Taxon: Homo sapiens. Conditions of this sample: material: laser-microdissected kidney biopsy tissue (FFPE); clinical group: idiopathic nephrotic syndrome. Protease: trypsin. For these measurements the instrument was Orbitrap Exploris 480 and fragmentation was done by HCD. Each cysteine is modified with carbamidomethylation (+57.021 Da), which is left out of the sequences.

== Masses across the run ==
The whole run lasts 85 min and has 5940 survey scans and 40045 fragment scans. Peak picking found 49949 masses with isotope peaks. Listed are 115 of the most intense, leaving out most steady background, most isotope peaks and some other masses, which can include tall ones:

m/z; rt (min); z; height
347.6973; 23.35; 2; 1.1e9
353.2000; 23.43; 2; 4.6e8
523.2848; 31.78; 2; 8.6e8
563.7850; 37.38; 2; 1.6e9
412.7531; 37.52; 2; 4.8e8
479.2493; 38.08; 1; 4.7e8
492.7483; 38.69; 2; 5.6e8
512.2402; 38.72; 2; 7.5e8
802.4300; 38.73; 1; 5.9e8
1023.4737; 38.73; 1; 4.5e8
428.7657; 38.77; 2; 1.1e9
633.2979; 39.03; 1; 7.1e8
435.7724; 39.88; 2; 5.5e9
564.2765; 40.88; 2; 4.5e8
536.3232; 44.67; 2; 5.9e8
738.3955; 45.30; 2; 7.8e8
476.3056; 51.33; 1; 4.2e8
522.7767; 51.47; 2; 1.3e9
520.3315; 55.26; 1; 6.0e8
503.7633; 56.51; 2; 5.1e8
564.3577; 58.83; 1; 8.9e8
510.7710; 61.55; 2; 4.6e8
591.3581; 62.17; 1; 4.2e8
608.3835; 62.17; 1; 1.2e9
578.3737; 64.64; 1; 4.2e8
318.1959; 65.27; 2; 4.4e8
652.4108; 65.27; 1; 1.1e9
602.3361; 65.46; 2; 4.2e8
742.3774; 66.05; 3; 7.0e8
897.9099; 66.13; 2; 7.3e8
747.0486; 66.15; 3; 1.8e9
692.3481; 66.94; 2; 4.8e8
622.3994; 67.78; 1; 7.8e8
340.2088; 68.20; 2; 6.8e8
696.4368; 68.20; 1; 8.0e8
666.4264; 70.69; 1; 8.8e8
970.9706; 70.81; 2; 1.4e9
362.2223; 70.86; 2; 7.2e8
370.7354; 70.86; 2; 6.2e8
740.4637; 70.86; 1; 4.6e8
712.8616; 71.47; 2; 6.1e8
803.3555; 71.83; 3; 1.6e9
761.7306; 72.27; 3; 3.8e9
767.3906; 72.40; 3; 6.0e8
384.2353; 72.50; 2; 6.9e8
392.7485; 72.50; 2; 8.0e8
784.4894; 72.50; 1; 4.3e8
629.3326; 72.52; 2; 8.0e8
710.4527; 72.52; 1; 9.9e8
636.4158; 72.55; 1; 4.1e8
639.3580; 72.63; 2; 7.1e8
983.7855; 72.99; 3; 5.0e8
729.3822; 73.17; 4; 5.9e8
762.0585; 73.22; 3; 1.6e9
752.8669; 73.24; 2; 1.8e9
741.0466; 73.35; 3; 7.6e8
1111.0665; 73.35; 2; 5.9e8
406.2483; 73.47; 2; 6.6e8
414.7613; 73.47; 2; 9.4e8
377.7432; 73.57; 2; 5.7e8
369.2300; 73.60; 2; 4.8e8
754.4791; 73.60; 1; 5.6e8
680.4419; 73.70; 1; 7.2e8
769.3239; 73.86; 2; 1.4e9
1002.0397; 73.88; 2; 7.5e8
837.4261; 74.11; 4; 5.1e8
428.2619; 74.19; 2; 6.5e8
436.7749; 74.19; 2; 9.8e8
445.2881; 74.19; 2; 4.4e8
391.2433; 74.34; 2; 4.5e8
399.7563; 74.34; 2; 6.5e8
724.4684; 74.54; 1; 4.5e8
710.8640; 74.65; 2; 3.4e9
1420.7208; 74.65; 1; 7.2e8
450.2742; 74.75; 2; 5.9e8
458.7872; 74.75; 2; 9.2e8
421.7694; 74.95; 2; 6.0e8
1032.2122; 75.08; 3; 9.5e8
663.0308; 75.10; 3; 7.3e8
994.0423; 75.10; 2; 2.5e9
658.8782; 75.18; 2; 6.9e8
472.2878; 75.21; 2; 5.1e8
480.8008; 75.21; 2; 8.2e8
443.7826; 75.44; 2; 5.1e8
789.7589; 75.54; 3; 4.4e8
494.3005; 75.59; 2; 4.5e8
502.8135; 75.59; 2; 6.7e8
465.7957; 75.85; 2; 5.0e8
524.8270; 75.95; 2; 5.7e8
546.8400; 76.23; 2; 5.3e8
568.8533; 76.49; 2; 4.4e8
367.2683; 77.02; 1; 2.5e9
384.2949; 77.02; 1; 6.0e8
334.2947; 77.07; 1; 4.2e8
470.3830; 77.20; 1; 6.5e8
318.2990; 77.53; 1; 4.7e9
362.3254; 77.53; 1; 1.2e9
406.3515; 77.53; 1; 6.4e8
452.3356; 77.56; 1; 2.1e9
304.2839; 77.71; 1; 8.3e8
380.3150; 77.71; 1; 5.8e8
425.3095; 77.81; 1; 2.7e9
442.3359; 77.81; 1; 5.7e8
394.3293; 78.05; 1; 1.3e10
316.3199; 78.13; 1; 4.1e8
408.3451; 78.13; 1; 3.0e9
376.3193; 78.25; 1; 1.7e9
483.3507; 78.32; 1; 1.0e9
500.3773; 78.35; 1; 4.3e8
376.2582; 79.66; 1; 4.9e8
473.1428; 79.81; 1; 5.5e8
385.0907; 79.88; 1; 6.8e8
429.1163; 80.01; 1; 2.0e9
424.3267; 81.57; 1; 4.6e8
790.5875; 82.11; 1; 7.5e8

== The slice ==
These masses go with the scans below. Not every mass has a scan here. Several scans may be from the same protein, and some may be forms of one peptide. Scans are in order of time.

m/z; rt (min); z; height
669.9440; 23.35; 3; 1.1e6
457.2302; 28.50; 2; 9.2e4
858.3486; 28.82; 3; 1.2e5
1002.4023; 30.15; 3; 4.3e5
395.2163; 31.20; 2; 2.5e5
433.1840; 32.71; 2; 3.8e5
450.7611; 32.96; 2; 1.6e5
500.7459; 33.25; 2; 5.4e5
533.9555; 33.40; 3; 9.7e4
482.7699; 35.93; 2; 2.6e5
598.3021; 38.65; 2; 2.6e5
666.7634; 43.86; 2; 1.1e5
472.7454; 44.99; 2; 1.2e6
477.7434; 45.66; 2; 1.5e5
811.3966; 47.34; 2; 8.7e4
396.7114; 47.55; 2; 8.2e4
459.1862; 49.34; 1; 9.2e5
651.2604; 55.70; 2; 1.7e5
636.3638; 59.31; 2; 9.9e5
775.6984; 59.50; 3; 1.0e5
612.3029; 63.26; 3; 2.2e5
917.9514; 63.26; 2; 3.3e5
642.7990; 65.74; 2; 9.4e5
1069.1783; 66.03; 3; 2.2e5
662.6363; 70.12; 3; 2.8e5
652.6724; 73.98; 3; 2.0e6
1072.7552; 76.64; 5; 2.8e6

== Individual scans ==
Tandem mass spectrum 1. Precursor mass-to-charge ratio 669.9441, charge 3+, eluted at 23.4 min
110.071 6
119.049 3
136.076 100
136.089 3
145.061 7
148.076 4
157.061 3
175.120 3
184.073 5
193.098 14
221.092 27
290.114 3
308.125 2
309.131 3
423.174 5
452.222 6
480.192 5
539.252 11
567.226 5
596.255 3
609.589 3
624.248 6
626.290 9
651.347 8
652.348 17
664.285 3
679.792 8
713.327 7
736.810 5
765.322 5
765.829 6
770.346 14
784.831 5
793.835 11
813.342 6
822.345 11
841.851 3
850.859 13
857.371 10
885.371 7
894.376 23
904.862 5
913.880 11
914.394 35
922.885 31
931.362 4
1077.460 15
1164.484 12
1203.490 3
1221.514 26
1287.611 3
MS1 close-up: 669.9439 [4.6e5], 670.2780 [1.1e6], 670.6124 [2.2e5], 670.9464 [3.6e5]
Identified fragments: 175.120: y1, 452.222: y4, 539.252: y5, 626.290: y6, 713.327: y7, 770.346: y8, 857.371: y9, 914.394: y10, 1077.460: y11, 1164.484: y12, 1221.514: y13, 679.792: y14(2+), 736.810: y16(2+), 765.322: y17(2+), 793.835: y18(2+), 822.345: y19(2+), 850.859: y20(2+), 894.376: y21(2+), 922.885: y22(2+), 221.092: b2, 308.125: b3, 931.362: b12, 1203.490: y13-H2O, 784.831: y18-H2O(2+), 813.342: y19-H2O(2+), 841.851: y20-H2O(2+), 885.371: y21-H2O(2+), 913.880: y22-H2O(2+), 290.114: b3-H2O, 567.226: b14-H2O(2+), 193.098: a2, 145.061: internal-GS, 309.131: internal-GGGH, 110.071: imm H, 136.076: imm Y, 765.829: y17(2+)+i
Sequences that fit:
1) YGSGGGGGGHGSYGSGSSSGGYR, probability 0.99
From: Keratin, type II cytoskeletal 1 (KRT1, P04264) (or a close relative), a common contaminant

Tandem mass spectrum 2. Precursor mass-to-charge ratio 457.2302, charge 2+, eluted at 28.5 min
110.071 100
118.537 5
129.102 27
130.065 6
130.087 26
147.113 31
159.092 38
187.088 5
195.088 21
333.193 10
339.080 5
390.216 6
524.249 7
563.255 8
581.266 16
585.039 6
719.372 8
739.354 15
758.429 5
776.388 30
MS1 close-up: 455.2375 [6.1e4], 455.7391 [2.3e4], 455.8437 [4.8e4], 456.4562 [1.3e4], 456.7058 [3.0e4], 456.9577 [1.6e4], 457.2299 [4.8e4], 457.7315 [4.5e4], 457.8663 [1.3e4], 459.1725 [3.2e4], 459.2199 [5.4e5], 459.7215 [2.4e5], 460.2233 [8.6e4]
Identified fragments: 147.113: y1, 333.193: y2, 390.216: y3, 719.372: y6, 776.388: y7, 195.088: b2, 524.249: b5, 581.266: b6, 129.102: y1-H2O, 130.087: y1-NH3, 563.255: b6-H2O, 110.071: imm H, 159.092: imm W
Sequences that fit:
1) HGLSEGWK, probability 0.99
From: Suprabasin (SBSN, Q6UWP8)

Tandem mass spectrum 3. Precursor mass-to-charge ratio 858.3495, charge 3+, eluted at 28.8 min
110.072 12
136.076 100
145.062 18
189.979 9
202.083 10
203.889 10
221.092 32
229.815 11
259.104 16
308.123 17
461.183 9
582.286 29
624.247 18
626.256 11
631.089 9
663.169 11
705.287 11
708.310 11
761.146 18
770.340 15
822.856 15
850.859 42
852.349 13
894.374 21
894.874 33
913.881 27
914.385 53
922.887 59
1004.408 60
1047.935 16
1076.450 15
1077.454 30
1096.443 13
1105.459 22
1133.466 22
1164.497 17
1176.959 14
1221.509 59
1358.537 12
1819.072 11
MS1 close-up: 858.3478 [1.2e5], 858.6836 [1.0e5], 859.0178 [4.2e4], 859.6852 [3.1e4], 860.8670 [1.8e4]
Compared with scan 1, the neutral mass is about 565.22 Da heavier. Shared peaks include that scan's y8, y10, y11, y12, y13, y20(2+), y21(2+) and y22(2+). Moved by the same mass, divided by the ion's charge: that scan's y17(2+) to 1047.935 (y24(2+) here), y18(2+) to 1076.450 (y25(2+) here).
Identified fragments: 770.340: y8, 914.385: y10, 1077.454: y11, 1164.497: y12, 1221.509: y13, 708.310: y15(2+), 850.859: y20(2+), 894.374: y21(2+), 922.887: y22(2+), 1004.408: y23(2+), 1047.935: y24(2+), 1076.450: y25(2+), 1133.466: y27(2+), 1176.959: y28(2+), 221.092: b2, 308.123: b3, 705.287: b18(2+), 913.881: y22-H2O(2+), 1096.443: y26-NH3(2+), 461.183: b6-H2O, 852.349: p-H2O(3+), 145.062: internal-GS, 202.083: internal-GSG, 259.104: internal-GSGG, 110.072: imm H, 136.076: imm Y, 894.874: y21(2+)+i
Sequences that fit:
1) YGSGGGSYGSGGGGGGHGSYGSGSSSGGYR, probability 0.90
From: Keratin, type II cytoskeletal 1 (KRT1, P04264) (or a close relative), a common contaminant

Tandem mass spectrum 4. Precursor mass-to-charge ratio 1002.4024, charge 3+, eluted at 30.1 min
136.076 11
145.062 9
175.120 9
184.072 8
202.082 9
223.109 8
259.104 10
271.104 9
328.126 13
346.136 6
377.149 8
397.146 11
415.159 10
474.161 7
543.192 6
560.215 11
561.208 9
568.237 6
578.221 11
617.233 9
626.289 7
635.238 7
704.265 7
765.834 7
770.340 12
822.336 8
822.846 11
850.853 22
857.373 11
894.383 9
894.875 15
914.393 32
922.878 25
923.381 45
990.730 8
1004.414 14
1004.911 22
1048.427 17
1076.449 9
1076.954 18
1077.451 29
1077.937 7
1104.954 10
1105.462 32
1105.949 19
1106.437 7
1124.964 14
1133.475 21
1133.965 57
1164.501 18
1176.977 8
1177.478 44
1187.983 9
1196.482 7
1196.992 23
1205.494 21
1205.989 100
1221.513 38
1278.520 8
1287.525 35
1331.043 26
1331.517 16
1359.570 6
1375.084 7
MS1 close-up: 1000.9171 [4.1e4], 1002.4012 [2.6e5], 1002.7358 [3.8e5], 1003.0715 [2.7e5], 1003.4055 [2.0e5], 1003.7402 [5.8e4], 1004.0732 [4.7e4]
Compared with scan 3, the neutral mass is about 432.16 Da heavier. The peaks in common include that scan's y13, y20(2+), y21(2+), y22(2+), y23(2+), y25(2+), y27(2+) and y28(2+).
Identified fragments: 175.120: y1, 626.289: y6, 770.340: y8, 857.373: y9, 914.393: y10, 1077.451: y11, 1164.501: y12, 1221.513: y13, 822.336: y19(2+), 850.853: y20(2+), 894.383: y21(2+), 922.878: y22(2+), 1004.414: y23(2+), 1076.449: y25(2+), 1104.954: y26(2+), 1133.475: y27(2+), 1176.977: y28(2+), 1205.494: y29(2+), 145.062: b2, 202.082: b3, 259.104: b4, 346.136: b5, 1124.964: y27-NH3(2+), 1196.482: y29-H2O(2+), 1196.992: y29-NH3(2+), 1278.520: y30-NH3(2+), 184.072: b3-H2O, 328.126: b5-H2O, 415.159: b6-H2O, 578.221: b7-H2O, 635.238: b8-H2O, 136.076: imm Y, 822.846: y19(2+)+i, 923.381: y22(2+)+i, 1004.911: y23(2+)+i, 1076.954: y25(2+)+i
Sequences that fit:
1) GSGGSSYGSGGGSYGSGGGGGGHGSYGSGSSSGGYR, probability 0.99
From: Keratin, type II cytoskeletal 1 (KRT1, P04264) (or a close relative), a common contaminant

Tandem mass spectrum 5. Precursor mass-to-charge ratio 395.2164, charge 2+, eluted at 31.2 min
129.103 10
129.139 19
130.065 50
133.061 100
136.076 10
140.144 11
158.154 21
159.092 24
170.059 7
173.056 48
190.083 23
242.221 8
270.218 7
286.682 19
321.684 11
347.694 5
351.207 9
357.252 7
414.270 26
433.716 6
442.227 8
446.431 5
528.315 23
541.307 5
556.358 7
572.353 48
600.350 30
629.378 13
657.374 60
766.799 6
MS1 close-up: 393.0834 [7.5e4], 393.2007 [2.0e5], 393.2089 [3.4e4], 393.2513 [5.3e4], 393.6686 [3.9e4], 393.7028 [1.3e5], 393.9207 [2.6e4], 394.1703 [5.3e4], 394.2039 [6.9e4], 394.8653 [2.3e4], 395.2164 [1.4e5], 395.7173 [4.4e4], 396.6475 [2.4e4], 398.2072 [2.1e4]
Identified fragments: -
Sequences that fit: unassigned

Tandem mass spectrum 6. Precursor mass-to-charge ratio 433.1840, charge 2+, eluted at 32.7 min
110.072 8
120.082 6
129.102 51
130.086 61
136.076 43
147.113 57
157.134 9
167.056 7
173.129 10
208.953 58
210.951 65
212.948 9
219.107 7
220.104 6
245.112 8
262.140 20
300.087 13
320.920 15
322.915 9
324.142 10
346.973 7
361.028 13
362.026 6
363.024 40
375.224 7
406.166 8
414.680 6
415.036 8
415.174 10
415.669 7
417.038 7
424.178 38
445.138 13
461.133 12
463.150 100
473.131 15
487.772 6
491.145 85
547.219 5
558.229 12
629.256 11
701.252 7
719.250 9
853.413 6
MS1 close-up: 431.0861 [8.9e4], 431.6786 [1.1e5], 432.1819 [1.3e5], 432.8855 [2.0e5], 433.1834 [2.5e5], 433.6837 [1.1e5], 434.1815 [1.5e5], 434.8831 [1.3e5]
Identified fragments: -
Sequences that fit: not identified

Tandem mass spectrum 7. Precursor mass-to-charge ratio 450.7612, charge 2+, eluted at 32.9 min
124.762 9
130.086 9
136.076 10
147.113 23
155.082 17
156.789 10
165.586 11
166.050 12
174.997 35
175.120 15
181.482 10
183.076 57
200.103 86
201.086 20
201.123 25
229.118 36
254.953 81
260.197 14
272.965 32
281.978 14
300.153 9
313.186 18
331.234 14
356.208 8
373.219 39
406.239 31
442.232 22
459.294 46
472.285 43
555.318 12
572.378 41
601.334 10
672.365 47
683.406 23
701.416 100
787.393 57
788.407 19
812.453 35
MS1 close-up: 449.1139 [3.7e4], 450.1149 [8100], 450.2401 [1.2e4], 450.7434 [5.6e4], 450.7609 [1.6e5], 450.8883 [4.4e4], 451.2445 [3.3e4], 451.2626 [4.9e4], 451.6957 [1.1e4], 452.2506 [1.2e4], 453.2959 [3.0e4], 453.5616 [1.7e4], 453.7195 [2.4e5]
Identified fragments: 147.113: y1, 260.197: y2, 331.234: y3, 459.294: y5, 572.378: y6, 701.416: y7, 200.103: b2, 442.232: b4, 130.086: y1-NH3, 683.406: y7-H2O, 812.453: y8-NH3, 406.239: y8-H2O(2+), 183.076: b2-NH3, 313.186: internal-LGAA
Sequences that fit:
1) AQELGAALK, probability 0.99
From: Calmodulin-like protein 5 (CALML5, Q9NZT1), a common contaminant

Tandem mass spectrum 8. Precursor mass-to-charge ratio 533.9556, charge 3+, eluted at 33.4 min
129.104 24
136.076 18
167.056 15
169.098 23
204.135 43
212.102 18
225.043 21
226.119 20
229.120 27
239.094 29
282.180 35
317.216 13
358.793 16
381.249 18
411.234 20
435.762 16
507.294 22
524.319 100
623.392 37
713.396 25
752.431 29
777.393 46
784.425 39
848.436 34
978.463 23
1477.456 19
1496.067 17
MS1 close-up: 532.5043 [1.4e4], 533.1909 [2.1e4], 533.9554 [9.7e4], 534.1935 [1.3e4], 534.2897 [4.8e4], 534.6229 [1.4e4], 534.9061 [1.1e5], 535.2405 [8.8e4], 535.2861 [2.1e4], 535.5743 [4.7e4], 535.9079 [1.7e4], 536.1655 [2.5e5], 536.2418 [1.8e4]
Identified fragments: 204.135: y2, 317.216: y3, 777.393: y8, 848.436: y9, 411.234: b4, 524.319: b5, 623.392: b6, 752.431: b7, 129.104: y1-H2O, 713.396: y8-CH4SO, 226.119: b2-NH3, 507.294: b5-NH3, 169.098: internal-PA, 229.120: internal-VE, 282.180: internal-PAI, 381.249: internal-PAIV
Sequences that fit:
1) NKPAIVEAGGM(ox)QALGK, probability 0.90
From: Junction plakoglobin (JUP, P14923)

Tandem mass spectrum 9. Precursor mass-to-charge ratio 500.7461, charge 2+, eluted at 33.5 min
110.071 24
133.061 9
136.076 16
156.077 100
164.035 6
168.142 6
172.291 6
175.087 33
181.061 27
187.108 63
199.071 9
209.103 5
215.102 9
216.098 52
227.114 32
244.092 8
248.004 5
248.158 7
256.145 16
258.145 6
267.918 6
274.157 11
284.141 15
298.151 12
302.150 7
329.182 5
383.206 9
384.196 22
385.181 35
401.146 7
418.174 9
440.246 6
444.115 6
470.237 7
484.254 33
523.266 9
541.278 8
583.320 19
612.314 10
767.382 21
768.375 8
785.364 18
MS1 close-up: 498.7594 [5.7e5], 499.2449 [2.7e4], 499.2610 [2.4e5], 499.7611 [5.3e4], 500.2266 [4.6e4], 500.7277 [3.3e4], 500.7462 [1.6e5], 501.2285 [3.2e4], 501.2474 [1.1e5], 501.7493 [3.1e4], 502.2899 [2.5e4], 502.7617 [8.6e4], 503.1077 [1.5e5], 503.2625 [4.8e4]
Identified fragments: -
Sequences that fit: no reliable match

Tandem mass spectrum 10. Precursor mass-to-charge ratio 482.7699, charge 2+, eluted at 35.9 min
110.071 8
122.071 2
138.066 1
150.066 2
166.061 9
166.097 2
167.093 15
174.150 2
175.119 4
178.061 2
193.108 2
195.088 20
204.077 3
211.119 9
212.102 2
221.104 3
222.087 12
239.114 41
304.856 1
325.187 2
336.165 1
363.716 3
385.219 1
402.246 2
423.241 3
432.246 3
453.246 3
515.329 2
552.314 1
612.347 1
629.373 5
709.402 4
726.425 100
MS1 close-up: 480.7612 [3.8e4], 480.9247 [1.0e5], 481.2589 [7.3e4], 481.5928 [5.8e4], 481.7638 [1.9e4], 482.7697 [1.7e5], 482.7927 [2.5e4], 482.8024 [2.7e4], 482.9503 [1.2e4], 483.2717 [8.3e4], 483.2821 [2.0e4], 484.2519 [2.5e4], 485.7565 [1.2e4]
Identified fragments: 175.119: y1, 515.329: y5, 629.373: y6, 726.425: y7, 363.716: y7(2+), 432.246: y8(2+), 239.114: b2, 336.165: b3, 612.347: y6-NH3, 709.402: y7-NH3, 221.104: b2-H2O, 211.119: a2, 212.102: internal-PN, 552.314: internal-PNVVAA, 110.071: imm H
Sequences that fit:
1) THPNVVAAR, probability 0.99
From: Inhibitor of nuclear factor kappa-B kinase subunit beta (IKBKB, O14920)

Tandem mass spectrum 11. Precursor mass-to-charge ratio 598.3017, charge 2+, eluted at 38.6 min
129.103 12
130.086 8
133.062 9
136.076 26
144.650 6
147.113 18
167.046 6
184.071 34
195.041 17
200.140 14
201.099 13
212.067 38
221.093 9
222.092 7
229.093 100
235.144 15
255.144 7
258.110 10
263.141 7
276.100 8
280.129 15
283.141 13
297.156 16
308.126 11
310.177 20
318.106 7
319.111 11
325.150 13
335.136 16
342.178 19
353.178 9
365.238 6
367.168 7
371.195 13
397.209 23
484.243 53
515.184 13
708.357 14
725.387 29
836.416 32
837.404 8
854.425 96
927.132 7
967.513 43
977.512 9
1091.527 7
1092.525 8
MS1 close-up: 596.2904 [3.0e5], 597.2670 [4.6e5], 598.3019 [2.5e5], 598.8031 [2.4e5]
Identified fragments: 147.113: y1, 310.177: y2, 397.209: y3, 484.243: y4, 725.387: y6, 854.425: y7, 967.513: y8, 229.093: b2, 342.178: b3, 129.103: y1-H2O, 130.086: y1-NH3, 708.357: y6-NH3, 836.416: y7-H2O, 837.404: y7-NH3, 212.067: b2-NH3, 325.150: b3-NH3, 201.099: a2, 258.110: internal-EQ, 371.195: internal-IEQ, 136.076: imm Y
Sequences that fit:
1) NNIEQISSYK, probability 0.99
From: Keratin, type I cytoskeletal 10 (KRT10, P13645) (or a close relative), a common contaminant

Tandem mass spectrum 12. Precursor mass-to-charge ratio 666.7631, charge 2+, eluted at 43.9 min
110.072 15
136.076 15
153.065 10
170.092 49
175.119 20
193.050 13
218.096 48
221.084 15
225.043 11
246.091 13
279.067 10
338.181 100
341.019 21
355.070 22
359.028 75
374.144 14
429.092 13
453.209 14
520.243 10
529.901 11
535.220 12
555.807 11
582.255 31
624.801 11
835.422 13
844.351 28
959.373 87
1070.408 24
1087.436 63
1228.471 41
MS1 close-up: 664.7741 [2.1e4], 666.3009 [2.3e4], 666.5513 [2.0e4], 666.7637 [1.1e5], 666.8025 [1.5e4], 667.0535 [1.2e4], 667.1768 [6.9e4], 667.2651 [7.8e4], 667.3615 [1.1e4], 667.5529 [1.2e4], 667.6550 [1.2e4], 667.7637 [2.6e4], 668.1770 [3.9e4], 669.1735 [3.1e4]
Identified fragments: 175.119: y1, 338.181: y2, 453.209: y3, 582.255: y4, 844.351: y6, 959.373: y7, 1087.436: y8, 246.091: b2, 374.144: b3, 1070.408: y8-NH3, 535.220: y8-H2O(2+), 218.096: a2, 279.067: internal-DM(diox), 136.076: imm Y
Sequences that fit:
1) NMQDM(diox)VEDYR, probability 0.90
From: Keratin, type II cytoskeletal 1 (KRT1, P04264) (or a close relative), a common contaminant

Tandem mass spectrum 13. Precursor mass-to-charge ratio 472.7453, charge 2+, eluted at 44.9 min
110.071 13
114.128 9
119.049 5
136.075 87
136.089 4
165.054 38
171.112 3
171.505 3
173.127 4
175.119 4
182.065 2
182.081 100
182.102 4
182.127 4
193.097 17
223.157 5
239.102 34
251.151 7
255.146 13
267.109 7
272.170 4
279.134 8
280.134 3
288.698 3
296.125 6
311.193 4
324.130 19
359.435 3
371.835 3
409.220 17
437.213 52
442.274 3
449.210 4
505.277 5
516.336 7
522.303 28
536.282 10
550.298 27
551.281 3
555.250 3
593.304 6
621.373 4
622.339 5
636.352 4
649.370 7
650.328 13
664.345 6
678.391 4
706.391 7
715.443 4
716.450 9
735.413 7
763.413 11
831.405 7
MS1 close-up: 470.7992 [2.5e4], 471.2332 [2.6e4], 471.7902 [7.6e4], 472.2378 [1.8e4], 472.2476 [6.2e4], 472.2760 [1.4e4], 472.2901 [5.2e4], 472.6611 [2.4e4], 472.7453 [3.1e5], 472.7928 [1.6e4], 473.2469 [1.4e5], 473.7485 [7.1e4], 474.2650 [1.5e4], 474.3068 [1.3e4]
Identified fragments: 182.081: y1, 279.134: y2, 536.282: y4, 593.304: y5, 831.405: y7, 251.151: b2, 409.220: b4, 763.413: b7, 223.157: a2, 735.413: a7, 110.071: imm H, 136.075: imm Y
Sequences that fit:
1) IHTGEKPY, probability 0.45
2) LHTGEKPY, probability 0.45
The I/L forms fit the peaks equally well.
From: Zinc finger protein 268 (ZNF268, Q14587) (or a close relative)

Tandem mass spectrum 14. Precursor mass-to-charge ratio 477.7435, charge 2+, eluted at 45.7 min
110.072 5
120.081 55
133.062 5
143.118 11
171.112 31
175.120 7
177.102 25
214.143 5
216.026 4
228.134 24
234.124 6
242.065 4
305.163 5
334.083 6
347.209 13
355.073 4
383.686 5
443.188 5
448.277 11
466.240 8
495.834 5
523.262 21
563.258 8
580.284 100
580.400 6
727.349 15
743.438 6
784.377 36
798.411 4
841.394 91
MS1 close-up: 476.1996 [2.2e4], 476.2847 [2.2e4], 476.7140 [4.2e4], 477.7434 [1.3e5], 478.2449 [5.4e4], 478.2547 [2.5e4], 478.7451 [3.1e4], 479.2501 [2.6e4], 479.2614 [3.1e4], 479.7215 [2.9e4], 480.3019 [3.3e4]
Identified fragments: 175.120: y1, 466.240: y4, 523.262: y5, 580.284: y6, 727.349: y7, 784.377: y8, 841.394: y9, 171.112: b2, 228.134: b3, 305.163: y2-NH3, 563.258: y6-NH3, 383.686: y8-H2O(2+), 143.118: a2, 120.081: imm F
Sequences that fit:
1) LGGFGGGSFR, probability 0.99
From: Keratin, type I cytoskeletal 10 (KRT10, P13645) (or a close relative), a common contaminant

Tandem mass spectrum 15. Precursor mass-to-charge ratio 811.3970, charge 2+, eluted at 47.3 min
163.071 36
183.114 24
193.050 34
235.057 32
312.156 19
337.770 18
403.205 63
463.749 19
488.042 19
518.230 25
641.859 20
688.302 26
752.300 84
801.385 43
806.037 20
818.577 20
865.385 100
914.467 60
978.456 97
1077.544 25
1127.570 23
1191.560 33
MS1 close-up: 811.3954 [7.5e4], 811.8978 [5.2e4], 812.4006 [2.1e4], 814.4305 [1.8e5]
Identified fragments: 403.205: y3, 518.230: y4, 752.300: y6, 865.385: y7, 978.456: y8, 1077.544: y9, 1191.560: y10, 688.302: y6-CH4SO, 801.385: y7-CH4SO, 914.467: y8-CH4SO, 183.114: b2-H2O, 312.156: b3-H2O
Sequences that fit:
1) ISETNVILSM(ox)DNNR, probability 0.99
From: Keratin, type II cytoskeletal 1 (KRT1, P04264) (or a close relative), a common contaminant

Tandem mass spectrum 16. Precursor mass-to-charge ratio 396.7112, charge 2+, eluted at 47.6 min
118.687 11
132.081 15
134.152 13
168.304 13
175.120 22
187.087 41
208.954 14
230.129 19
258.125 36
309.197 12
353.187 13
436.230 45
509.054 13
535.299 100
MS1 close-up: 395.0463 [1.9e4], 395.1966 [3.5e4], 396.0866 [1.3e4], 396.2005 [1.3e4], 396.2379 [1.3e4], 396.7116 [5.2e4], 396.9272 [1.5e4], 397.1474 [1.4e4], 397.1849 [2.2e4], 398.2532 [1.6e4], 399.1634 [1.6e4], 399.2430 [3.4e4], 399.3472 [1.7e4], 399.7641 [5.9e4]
Identified fragments: -
Sequences that fit: unknown

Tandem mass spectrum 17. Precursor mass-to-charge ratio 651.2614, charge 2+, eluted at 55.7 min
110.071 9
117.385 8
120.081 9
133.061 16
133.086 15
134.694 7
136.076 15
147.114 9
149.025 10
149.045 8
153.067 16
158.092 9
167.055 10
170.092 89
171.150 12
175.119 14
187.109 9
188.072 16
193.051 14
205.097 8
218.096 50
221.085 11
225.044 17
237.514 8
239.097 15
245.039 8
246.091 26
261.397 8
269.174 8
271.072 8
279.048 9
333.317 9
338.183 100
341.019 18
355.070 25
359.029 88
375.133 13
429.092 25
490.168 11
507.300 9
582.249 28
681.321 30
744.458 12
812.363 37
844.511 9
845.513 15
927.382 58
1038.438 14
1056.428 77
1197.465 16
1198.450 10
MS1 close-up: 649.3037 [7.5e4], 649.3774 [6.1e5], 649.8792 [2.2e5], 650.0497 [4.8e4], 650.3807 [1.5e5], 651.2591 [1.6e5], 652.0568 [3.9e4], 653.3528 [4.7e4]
Against scan 12, this peptide measures about 31.00 Da lighter. Recurring here: that scan's b2, y1, y2 and y4. Moved by the same mass: scan 12's y8 to 1056.428.
Identified fragments: 175.119: y1, 338.183: y2, 582.249: y4, 681.321: y5, 812.363: y6, 927.382: y7, 1056.428: y8, 246.091: b2, 375.133: b3, 158.092: y1-NH3, 218.096: a2, 136.076: imm Y
Sequences that fit:
1) NMQ(deam)DMVEDYR, probability 0.99
From: Keratin, type II cytoskeletal 1 (KRT1, P04264) (or a close relative), a common contaminant

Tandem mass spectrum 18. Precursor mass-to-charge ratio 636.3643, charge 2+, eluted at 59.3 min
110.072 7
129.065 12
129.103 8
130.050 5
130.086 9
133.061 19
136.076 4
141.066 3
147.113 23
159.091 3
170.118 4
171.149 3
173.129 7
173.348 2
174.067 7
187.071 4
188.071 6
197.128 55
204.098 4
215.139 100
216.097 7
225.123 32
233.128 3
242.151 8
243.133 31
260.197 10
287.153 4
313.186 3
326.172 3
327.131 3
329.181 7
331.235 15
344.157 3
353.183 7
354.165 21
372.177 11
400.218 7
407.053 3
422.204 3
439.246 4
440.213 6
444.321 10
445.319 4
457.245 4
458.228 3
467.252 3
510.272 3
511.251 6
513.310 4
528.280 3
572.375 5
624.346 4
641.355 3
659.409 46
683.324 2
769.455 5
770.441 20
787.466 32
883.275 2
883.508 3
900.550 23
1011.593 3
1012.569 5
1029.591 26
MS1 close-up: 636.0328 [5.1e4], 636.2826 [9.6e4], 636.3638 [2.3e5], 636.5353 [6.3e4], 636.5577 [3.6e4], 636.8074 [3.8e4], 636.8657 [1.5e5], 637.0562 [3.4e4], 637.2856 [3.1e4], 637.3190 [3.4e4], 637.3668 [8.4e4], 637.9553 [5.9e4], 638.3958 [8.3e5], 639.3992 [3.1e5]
Identified fragments: 147.113: y1, 260.197: y2, 331.235: y3, 444.321: y4, 572.375: y5, 659.409: y6, 787.466: y7, 900.550: y8, 1029.591: y9, 243.133: b2, 372.177: b3, 129.103: y1-H2O, 130.086: y1-NH3, 769.455: y7-H2O, 770.441: y7-NH3, 1011.593: y9-H2O, 1012.569: y9-NH3, 225.123: b2-H2O, 354.165: b3-H2O, 467.252: b4-H2O, 683.324: b6-NH3, 215.139: a2, 216.097: internal-QS, 242.151: internal-LQ, 313.186: internal-QLA, 329.181: internal-LQS, 344.157: internal-QSQ, 400.218: internal-SQLA
Sequences that fit:
1) EIELQSQLALK, probability 0.99
From: Keratin, type I cytoskeletal 10 (KRT10, P13645) (or a close relative), a common contaminant

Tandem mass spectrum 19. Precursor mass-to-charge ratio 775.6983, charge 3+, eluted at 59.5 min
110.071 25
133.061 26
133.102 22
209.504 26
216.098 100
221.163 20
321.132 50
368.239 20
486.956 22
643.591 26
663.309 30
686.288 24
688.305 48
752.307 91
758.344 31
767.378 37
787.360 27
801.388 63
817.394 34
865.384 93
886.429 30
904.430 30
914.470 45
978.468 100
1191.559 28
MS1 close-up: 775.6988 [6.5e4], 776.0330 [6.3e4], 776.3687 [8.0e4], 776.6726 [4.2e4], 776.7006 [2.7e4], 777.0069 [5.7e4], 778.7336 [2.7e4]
Against scan 15, this peptide measures about 703.29 Da heavier. The peaks in common include scan 15's y6, y7, y8 and y10.
Identified fragments: 752.307: y6, 865.384: y7, 978.468: y8, 1191.559: y10, 216.098: b2, 817.394: b7, 904.430: b8, 688.305: y6-CH4SO, 801.388: y7-CH4SO, 914.470: y8-CH4SO, 686.288: b6-H2O
Sequences that fit:
1) SQMQTQISETNVILSM(ox)DNNR, probability 0.90
From: Keratin, type II cytoskeletal 1 (KRT1, P04264) (or a close relative), a common contaminant

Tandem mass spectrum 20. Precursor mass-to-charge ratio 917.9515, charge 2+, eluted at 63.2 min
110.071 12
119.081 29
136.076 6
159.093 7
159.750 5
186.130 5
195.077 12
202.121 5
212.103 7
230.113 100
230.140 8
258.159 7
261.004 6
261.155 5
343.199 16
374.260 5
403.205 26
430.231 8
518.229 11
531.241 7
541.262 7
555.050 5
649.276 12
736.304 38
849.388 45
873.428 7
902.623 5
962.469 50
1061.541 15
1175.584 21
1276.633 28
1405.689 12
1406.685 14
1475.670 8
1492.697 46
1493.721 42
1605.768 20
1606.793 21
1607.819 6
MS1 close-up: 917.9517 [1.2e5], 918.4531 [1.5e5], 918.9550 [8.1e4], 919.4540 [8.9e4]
Identified fragments: 403.205: y3, 518.229: y4, 649.276: y5, 736.304: y6, 849.388: y7, 962.469: y8, 1061.541: y9, 1175.584: y10, 1276.633: y11, 1405.689: y12, 1492.697: y13, 1605.768: y14, 230.113: b2, 343.199: b3, 430.231: b4, 873.428: b8, 1475.670: y13-NH3, 212.103: b2-H2O, 541.262: b5-H2O, 202.121: a2, 1406.685: y12+i
Sequences that fit:
1) TQISETNVILSMDNNR, probability 0.99
From: Keratin, type II cytoskeletal 1 (KRT1, P04264) (or a close relative), a common contaminant

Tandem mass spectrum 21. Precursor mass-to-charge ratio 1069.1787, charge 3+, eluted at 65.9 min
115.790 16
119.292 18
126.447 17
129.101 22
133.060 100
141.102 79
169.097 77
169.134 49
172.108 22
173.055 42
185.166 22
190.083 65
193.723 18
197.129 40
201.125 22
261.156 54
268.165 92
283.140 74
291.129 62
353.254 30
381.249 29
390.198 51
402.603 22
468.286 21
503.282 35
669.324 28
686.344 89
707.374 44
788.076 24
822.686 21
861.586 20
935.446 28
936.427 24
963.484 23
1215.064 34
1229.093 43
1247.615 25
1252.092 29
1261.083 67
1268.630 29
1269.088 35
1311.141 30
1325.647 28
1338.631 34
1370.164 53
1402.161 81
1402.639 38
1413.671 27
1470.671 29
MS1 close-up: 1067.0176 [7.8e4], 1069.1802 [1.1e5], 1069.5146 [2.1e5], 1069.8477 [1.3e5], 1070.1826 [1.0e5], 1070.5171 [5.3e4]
Identified fragments: -
Sequences that fit: unknown

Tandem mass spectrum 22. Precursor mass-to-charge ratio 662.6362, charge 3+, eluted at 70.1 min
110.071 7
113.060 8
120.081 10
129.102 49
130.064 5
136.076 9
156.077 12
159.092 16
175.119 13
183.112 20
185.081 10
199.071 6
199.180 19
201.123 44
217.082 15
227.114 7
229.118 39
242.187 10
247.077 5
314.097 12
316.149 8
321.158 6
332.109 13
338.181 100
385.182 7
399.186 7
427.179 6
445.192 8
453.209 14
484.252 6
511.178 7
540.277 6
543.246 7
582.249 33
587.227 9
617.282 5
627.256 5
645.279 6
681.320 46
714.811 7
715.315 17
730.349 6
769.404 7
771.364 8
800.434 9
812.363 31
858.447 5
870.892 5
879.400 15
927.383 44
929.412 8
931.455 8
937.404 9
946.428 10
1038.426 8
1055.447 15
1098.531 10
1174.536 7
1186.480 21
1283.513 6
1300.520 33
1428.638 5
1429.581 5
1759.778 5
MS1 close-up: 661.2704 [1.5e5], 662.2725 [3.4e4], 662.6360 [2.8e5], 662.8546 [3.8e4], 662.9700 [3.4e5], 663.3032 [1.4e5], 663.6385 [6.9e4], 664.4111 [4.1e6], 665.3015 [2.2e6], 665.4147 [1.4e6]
Against scan 12, this peptide measures about 653.38 Da heavier. Recurring here: that scan's y1, y2, y3 and y4.
Identified fragments: 175.119: y1, 338.181: y2, 453.209: y3, 582.249: y4, 681.320: y5, 812.363: y6, 927.383: y7, 1055.447: y8, 1186.480: y9, 1300.520: y10, 1428.638: y11, 714.811: y11(2+), 771.364: y12(2+), 879.400: y14(2+), 229.118: b2, 316.149: b3, 445.192: b4, 931.455: b8, 1174.536: b10, 321.158: y2-NH3, 1038.426: y8-NH3, 1283.513: y10-NH3, 870.892: y14-NH3(2+), 427.179: b4-H2O, 540.277: b5-H2O, 201.123: a2, 199.071: internal-SE-H2O, 217.082: internal-SE, 242.187: internal-LK, 314.097: internal-DSE-H2O, 332.109: internal-DSE, 136.076: imm Y
Sequences that fit:
1) LDSELKNMQDMVEDYR, probability 0.99
From: Keratin, type II cytoskeletal 1 (KRT1, P04264) (or a close relative), a common contaminant

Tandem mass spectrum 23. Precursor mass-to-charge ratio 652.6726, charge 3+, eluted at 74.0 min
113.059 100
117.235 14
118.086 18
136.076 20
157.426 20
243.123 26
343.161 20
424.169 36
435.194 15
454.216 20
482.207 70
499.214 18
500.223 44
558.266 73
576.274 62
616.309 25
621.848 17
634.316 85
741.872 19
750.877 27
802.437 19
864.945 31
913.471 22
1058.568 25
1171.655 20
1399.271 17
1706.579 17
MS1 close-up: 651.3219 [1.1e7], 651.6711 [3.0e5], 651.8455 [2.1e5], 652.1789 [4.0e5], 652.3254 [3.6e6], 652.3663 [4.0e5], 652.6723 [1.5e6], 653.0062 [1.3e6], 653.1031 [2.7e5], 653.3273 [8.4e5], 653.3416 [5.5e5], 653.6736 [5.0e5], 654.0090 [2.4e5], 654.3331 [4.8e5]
Identified fragments: 802.437: y7, 1058.568: y9, 1171.655: y10, 621.848: y11(2+), 750.877: y13(2+), 864.945: y15(2+), 343.161: b3, 741.872: b13(2+), 913.471: y8-NH3
Sequences that fit:
1) LNDLEEALQQAKEDLAR, probability 0.85
2) anything else, probability 0.15
From: Keratin, type II cytoskeletal 2 epidermal (KRT2, P35908) (or a close relative), a common contaminant

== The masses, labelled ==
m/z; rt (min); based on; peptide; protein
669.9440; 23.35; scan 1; YGSGGGGGGHGSYGSGSSSGGYR; KRT1 (or a close relative), a contaminant
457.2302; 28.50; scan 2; HGLSEGWK; SBSN
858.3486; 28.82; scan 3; YGSGGGSYGSGGGGGGHGSYGSGSSSGGYR; KRT1 (or a close relative), a contaminant
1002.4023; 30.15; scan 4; GSGGSSYGSGGGSYGSGGGGGGHGSYGSGSSSGGYR; KRT1 (or a close relative), a contaminant
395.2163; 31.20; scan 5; unknown; -
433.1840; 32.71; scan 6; unknown; -
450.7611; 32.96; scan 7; AQELGAALK; CALML5, a contaminant
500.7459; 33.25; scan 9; unknown; -
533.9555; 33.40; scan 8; NKPAIVEAGGM(ox)QALGK; JUP
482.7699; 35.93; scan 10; THPNVVAAR; IKBKB
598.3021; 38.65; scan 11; NNIEQISSYK; KRT10 (or a close relative), a contaminant
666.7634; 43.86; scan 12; NMQDM(diox)VEDYR; KRT1 (or a close relative), a contaminant
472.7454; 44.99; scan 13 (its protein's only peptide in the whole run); IHTGEKPY (I or L uncertain); ZNF268 (or a close relative) (rests on one peptide)
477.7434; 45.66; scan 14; LGGFGGGSFR; KRT10 (or a close relative), a contaminant
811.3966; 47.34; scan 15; ISETNVILSM(ox)DNNR; KRT1 (or a close relative), a contaminant
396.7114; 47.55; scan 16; unknown; -
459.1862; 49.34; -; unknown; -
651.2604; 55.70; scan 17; NMQ(deam)DMVEDYR; KRT1 (or a close relative), a contaminant
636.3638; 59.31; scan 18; EIELQSQLALK; KRT10 (or a close relative), a contaminant
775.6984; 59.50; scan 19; SQMQTQISETNVILSM(ox)DNNR; KRT1 (or a close relative), a contaminant
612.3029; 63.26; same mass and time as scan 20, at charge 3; TQISETNVILSMDNNR; KRT1 (or a close relative), a contaminant
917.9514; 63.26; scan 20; TQISETNVILSMDNNR; KRT1 (or a close relative), a contaminant
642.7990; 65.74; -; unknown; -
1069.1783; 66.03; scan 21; unknown; -
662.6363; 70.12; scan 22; LDSELKNMQDMVEDYR; KRT1 (or a close relative), a contaminant
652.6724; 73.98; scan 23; LNDLEEALQQAKEDLAR; KRT2 (or a close relative), a contaminant
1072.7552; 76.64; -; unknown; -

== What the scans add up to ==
- Scans 1, 3, 4, 12, 15, 17, 19, 20 and 22: 8 peptides of Keratin, type II cytoskeletal 1 (KRT1, P04264), a common contaminant. These scans cover residues 252-267, 324-343 and 553-588 of its 644 residues.
- Scans 11, 14 and 18: 3 peptides of Keratin, type I cytoskeletal 10 (KRT10, P13645), a common contaminant. These scans cover residues 77-86, 353-362 and 376-386 of its 584 residues.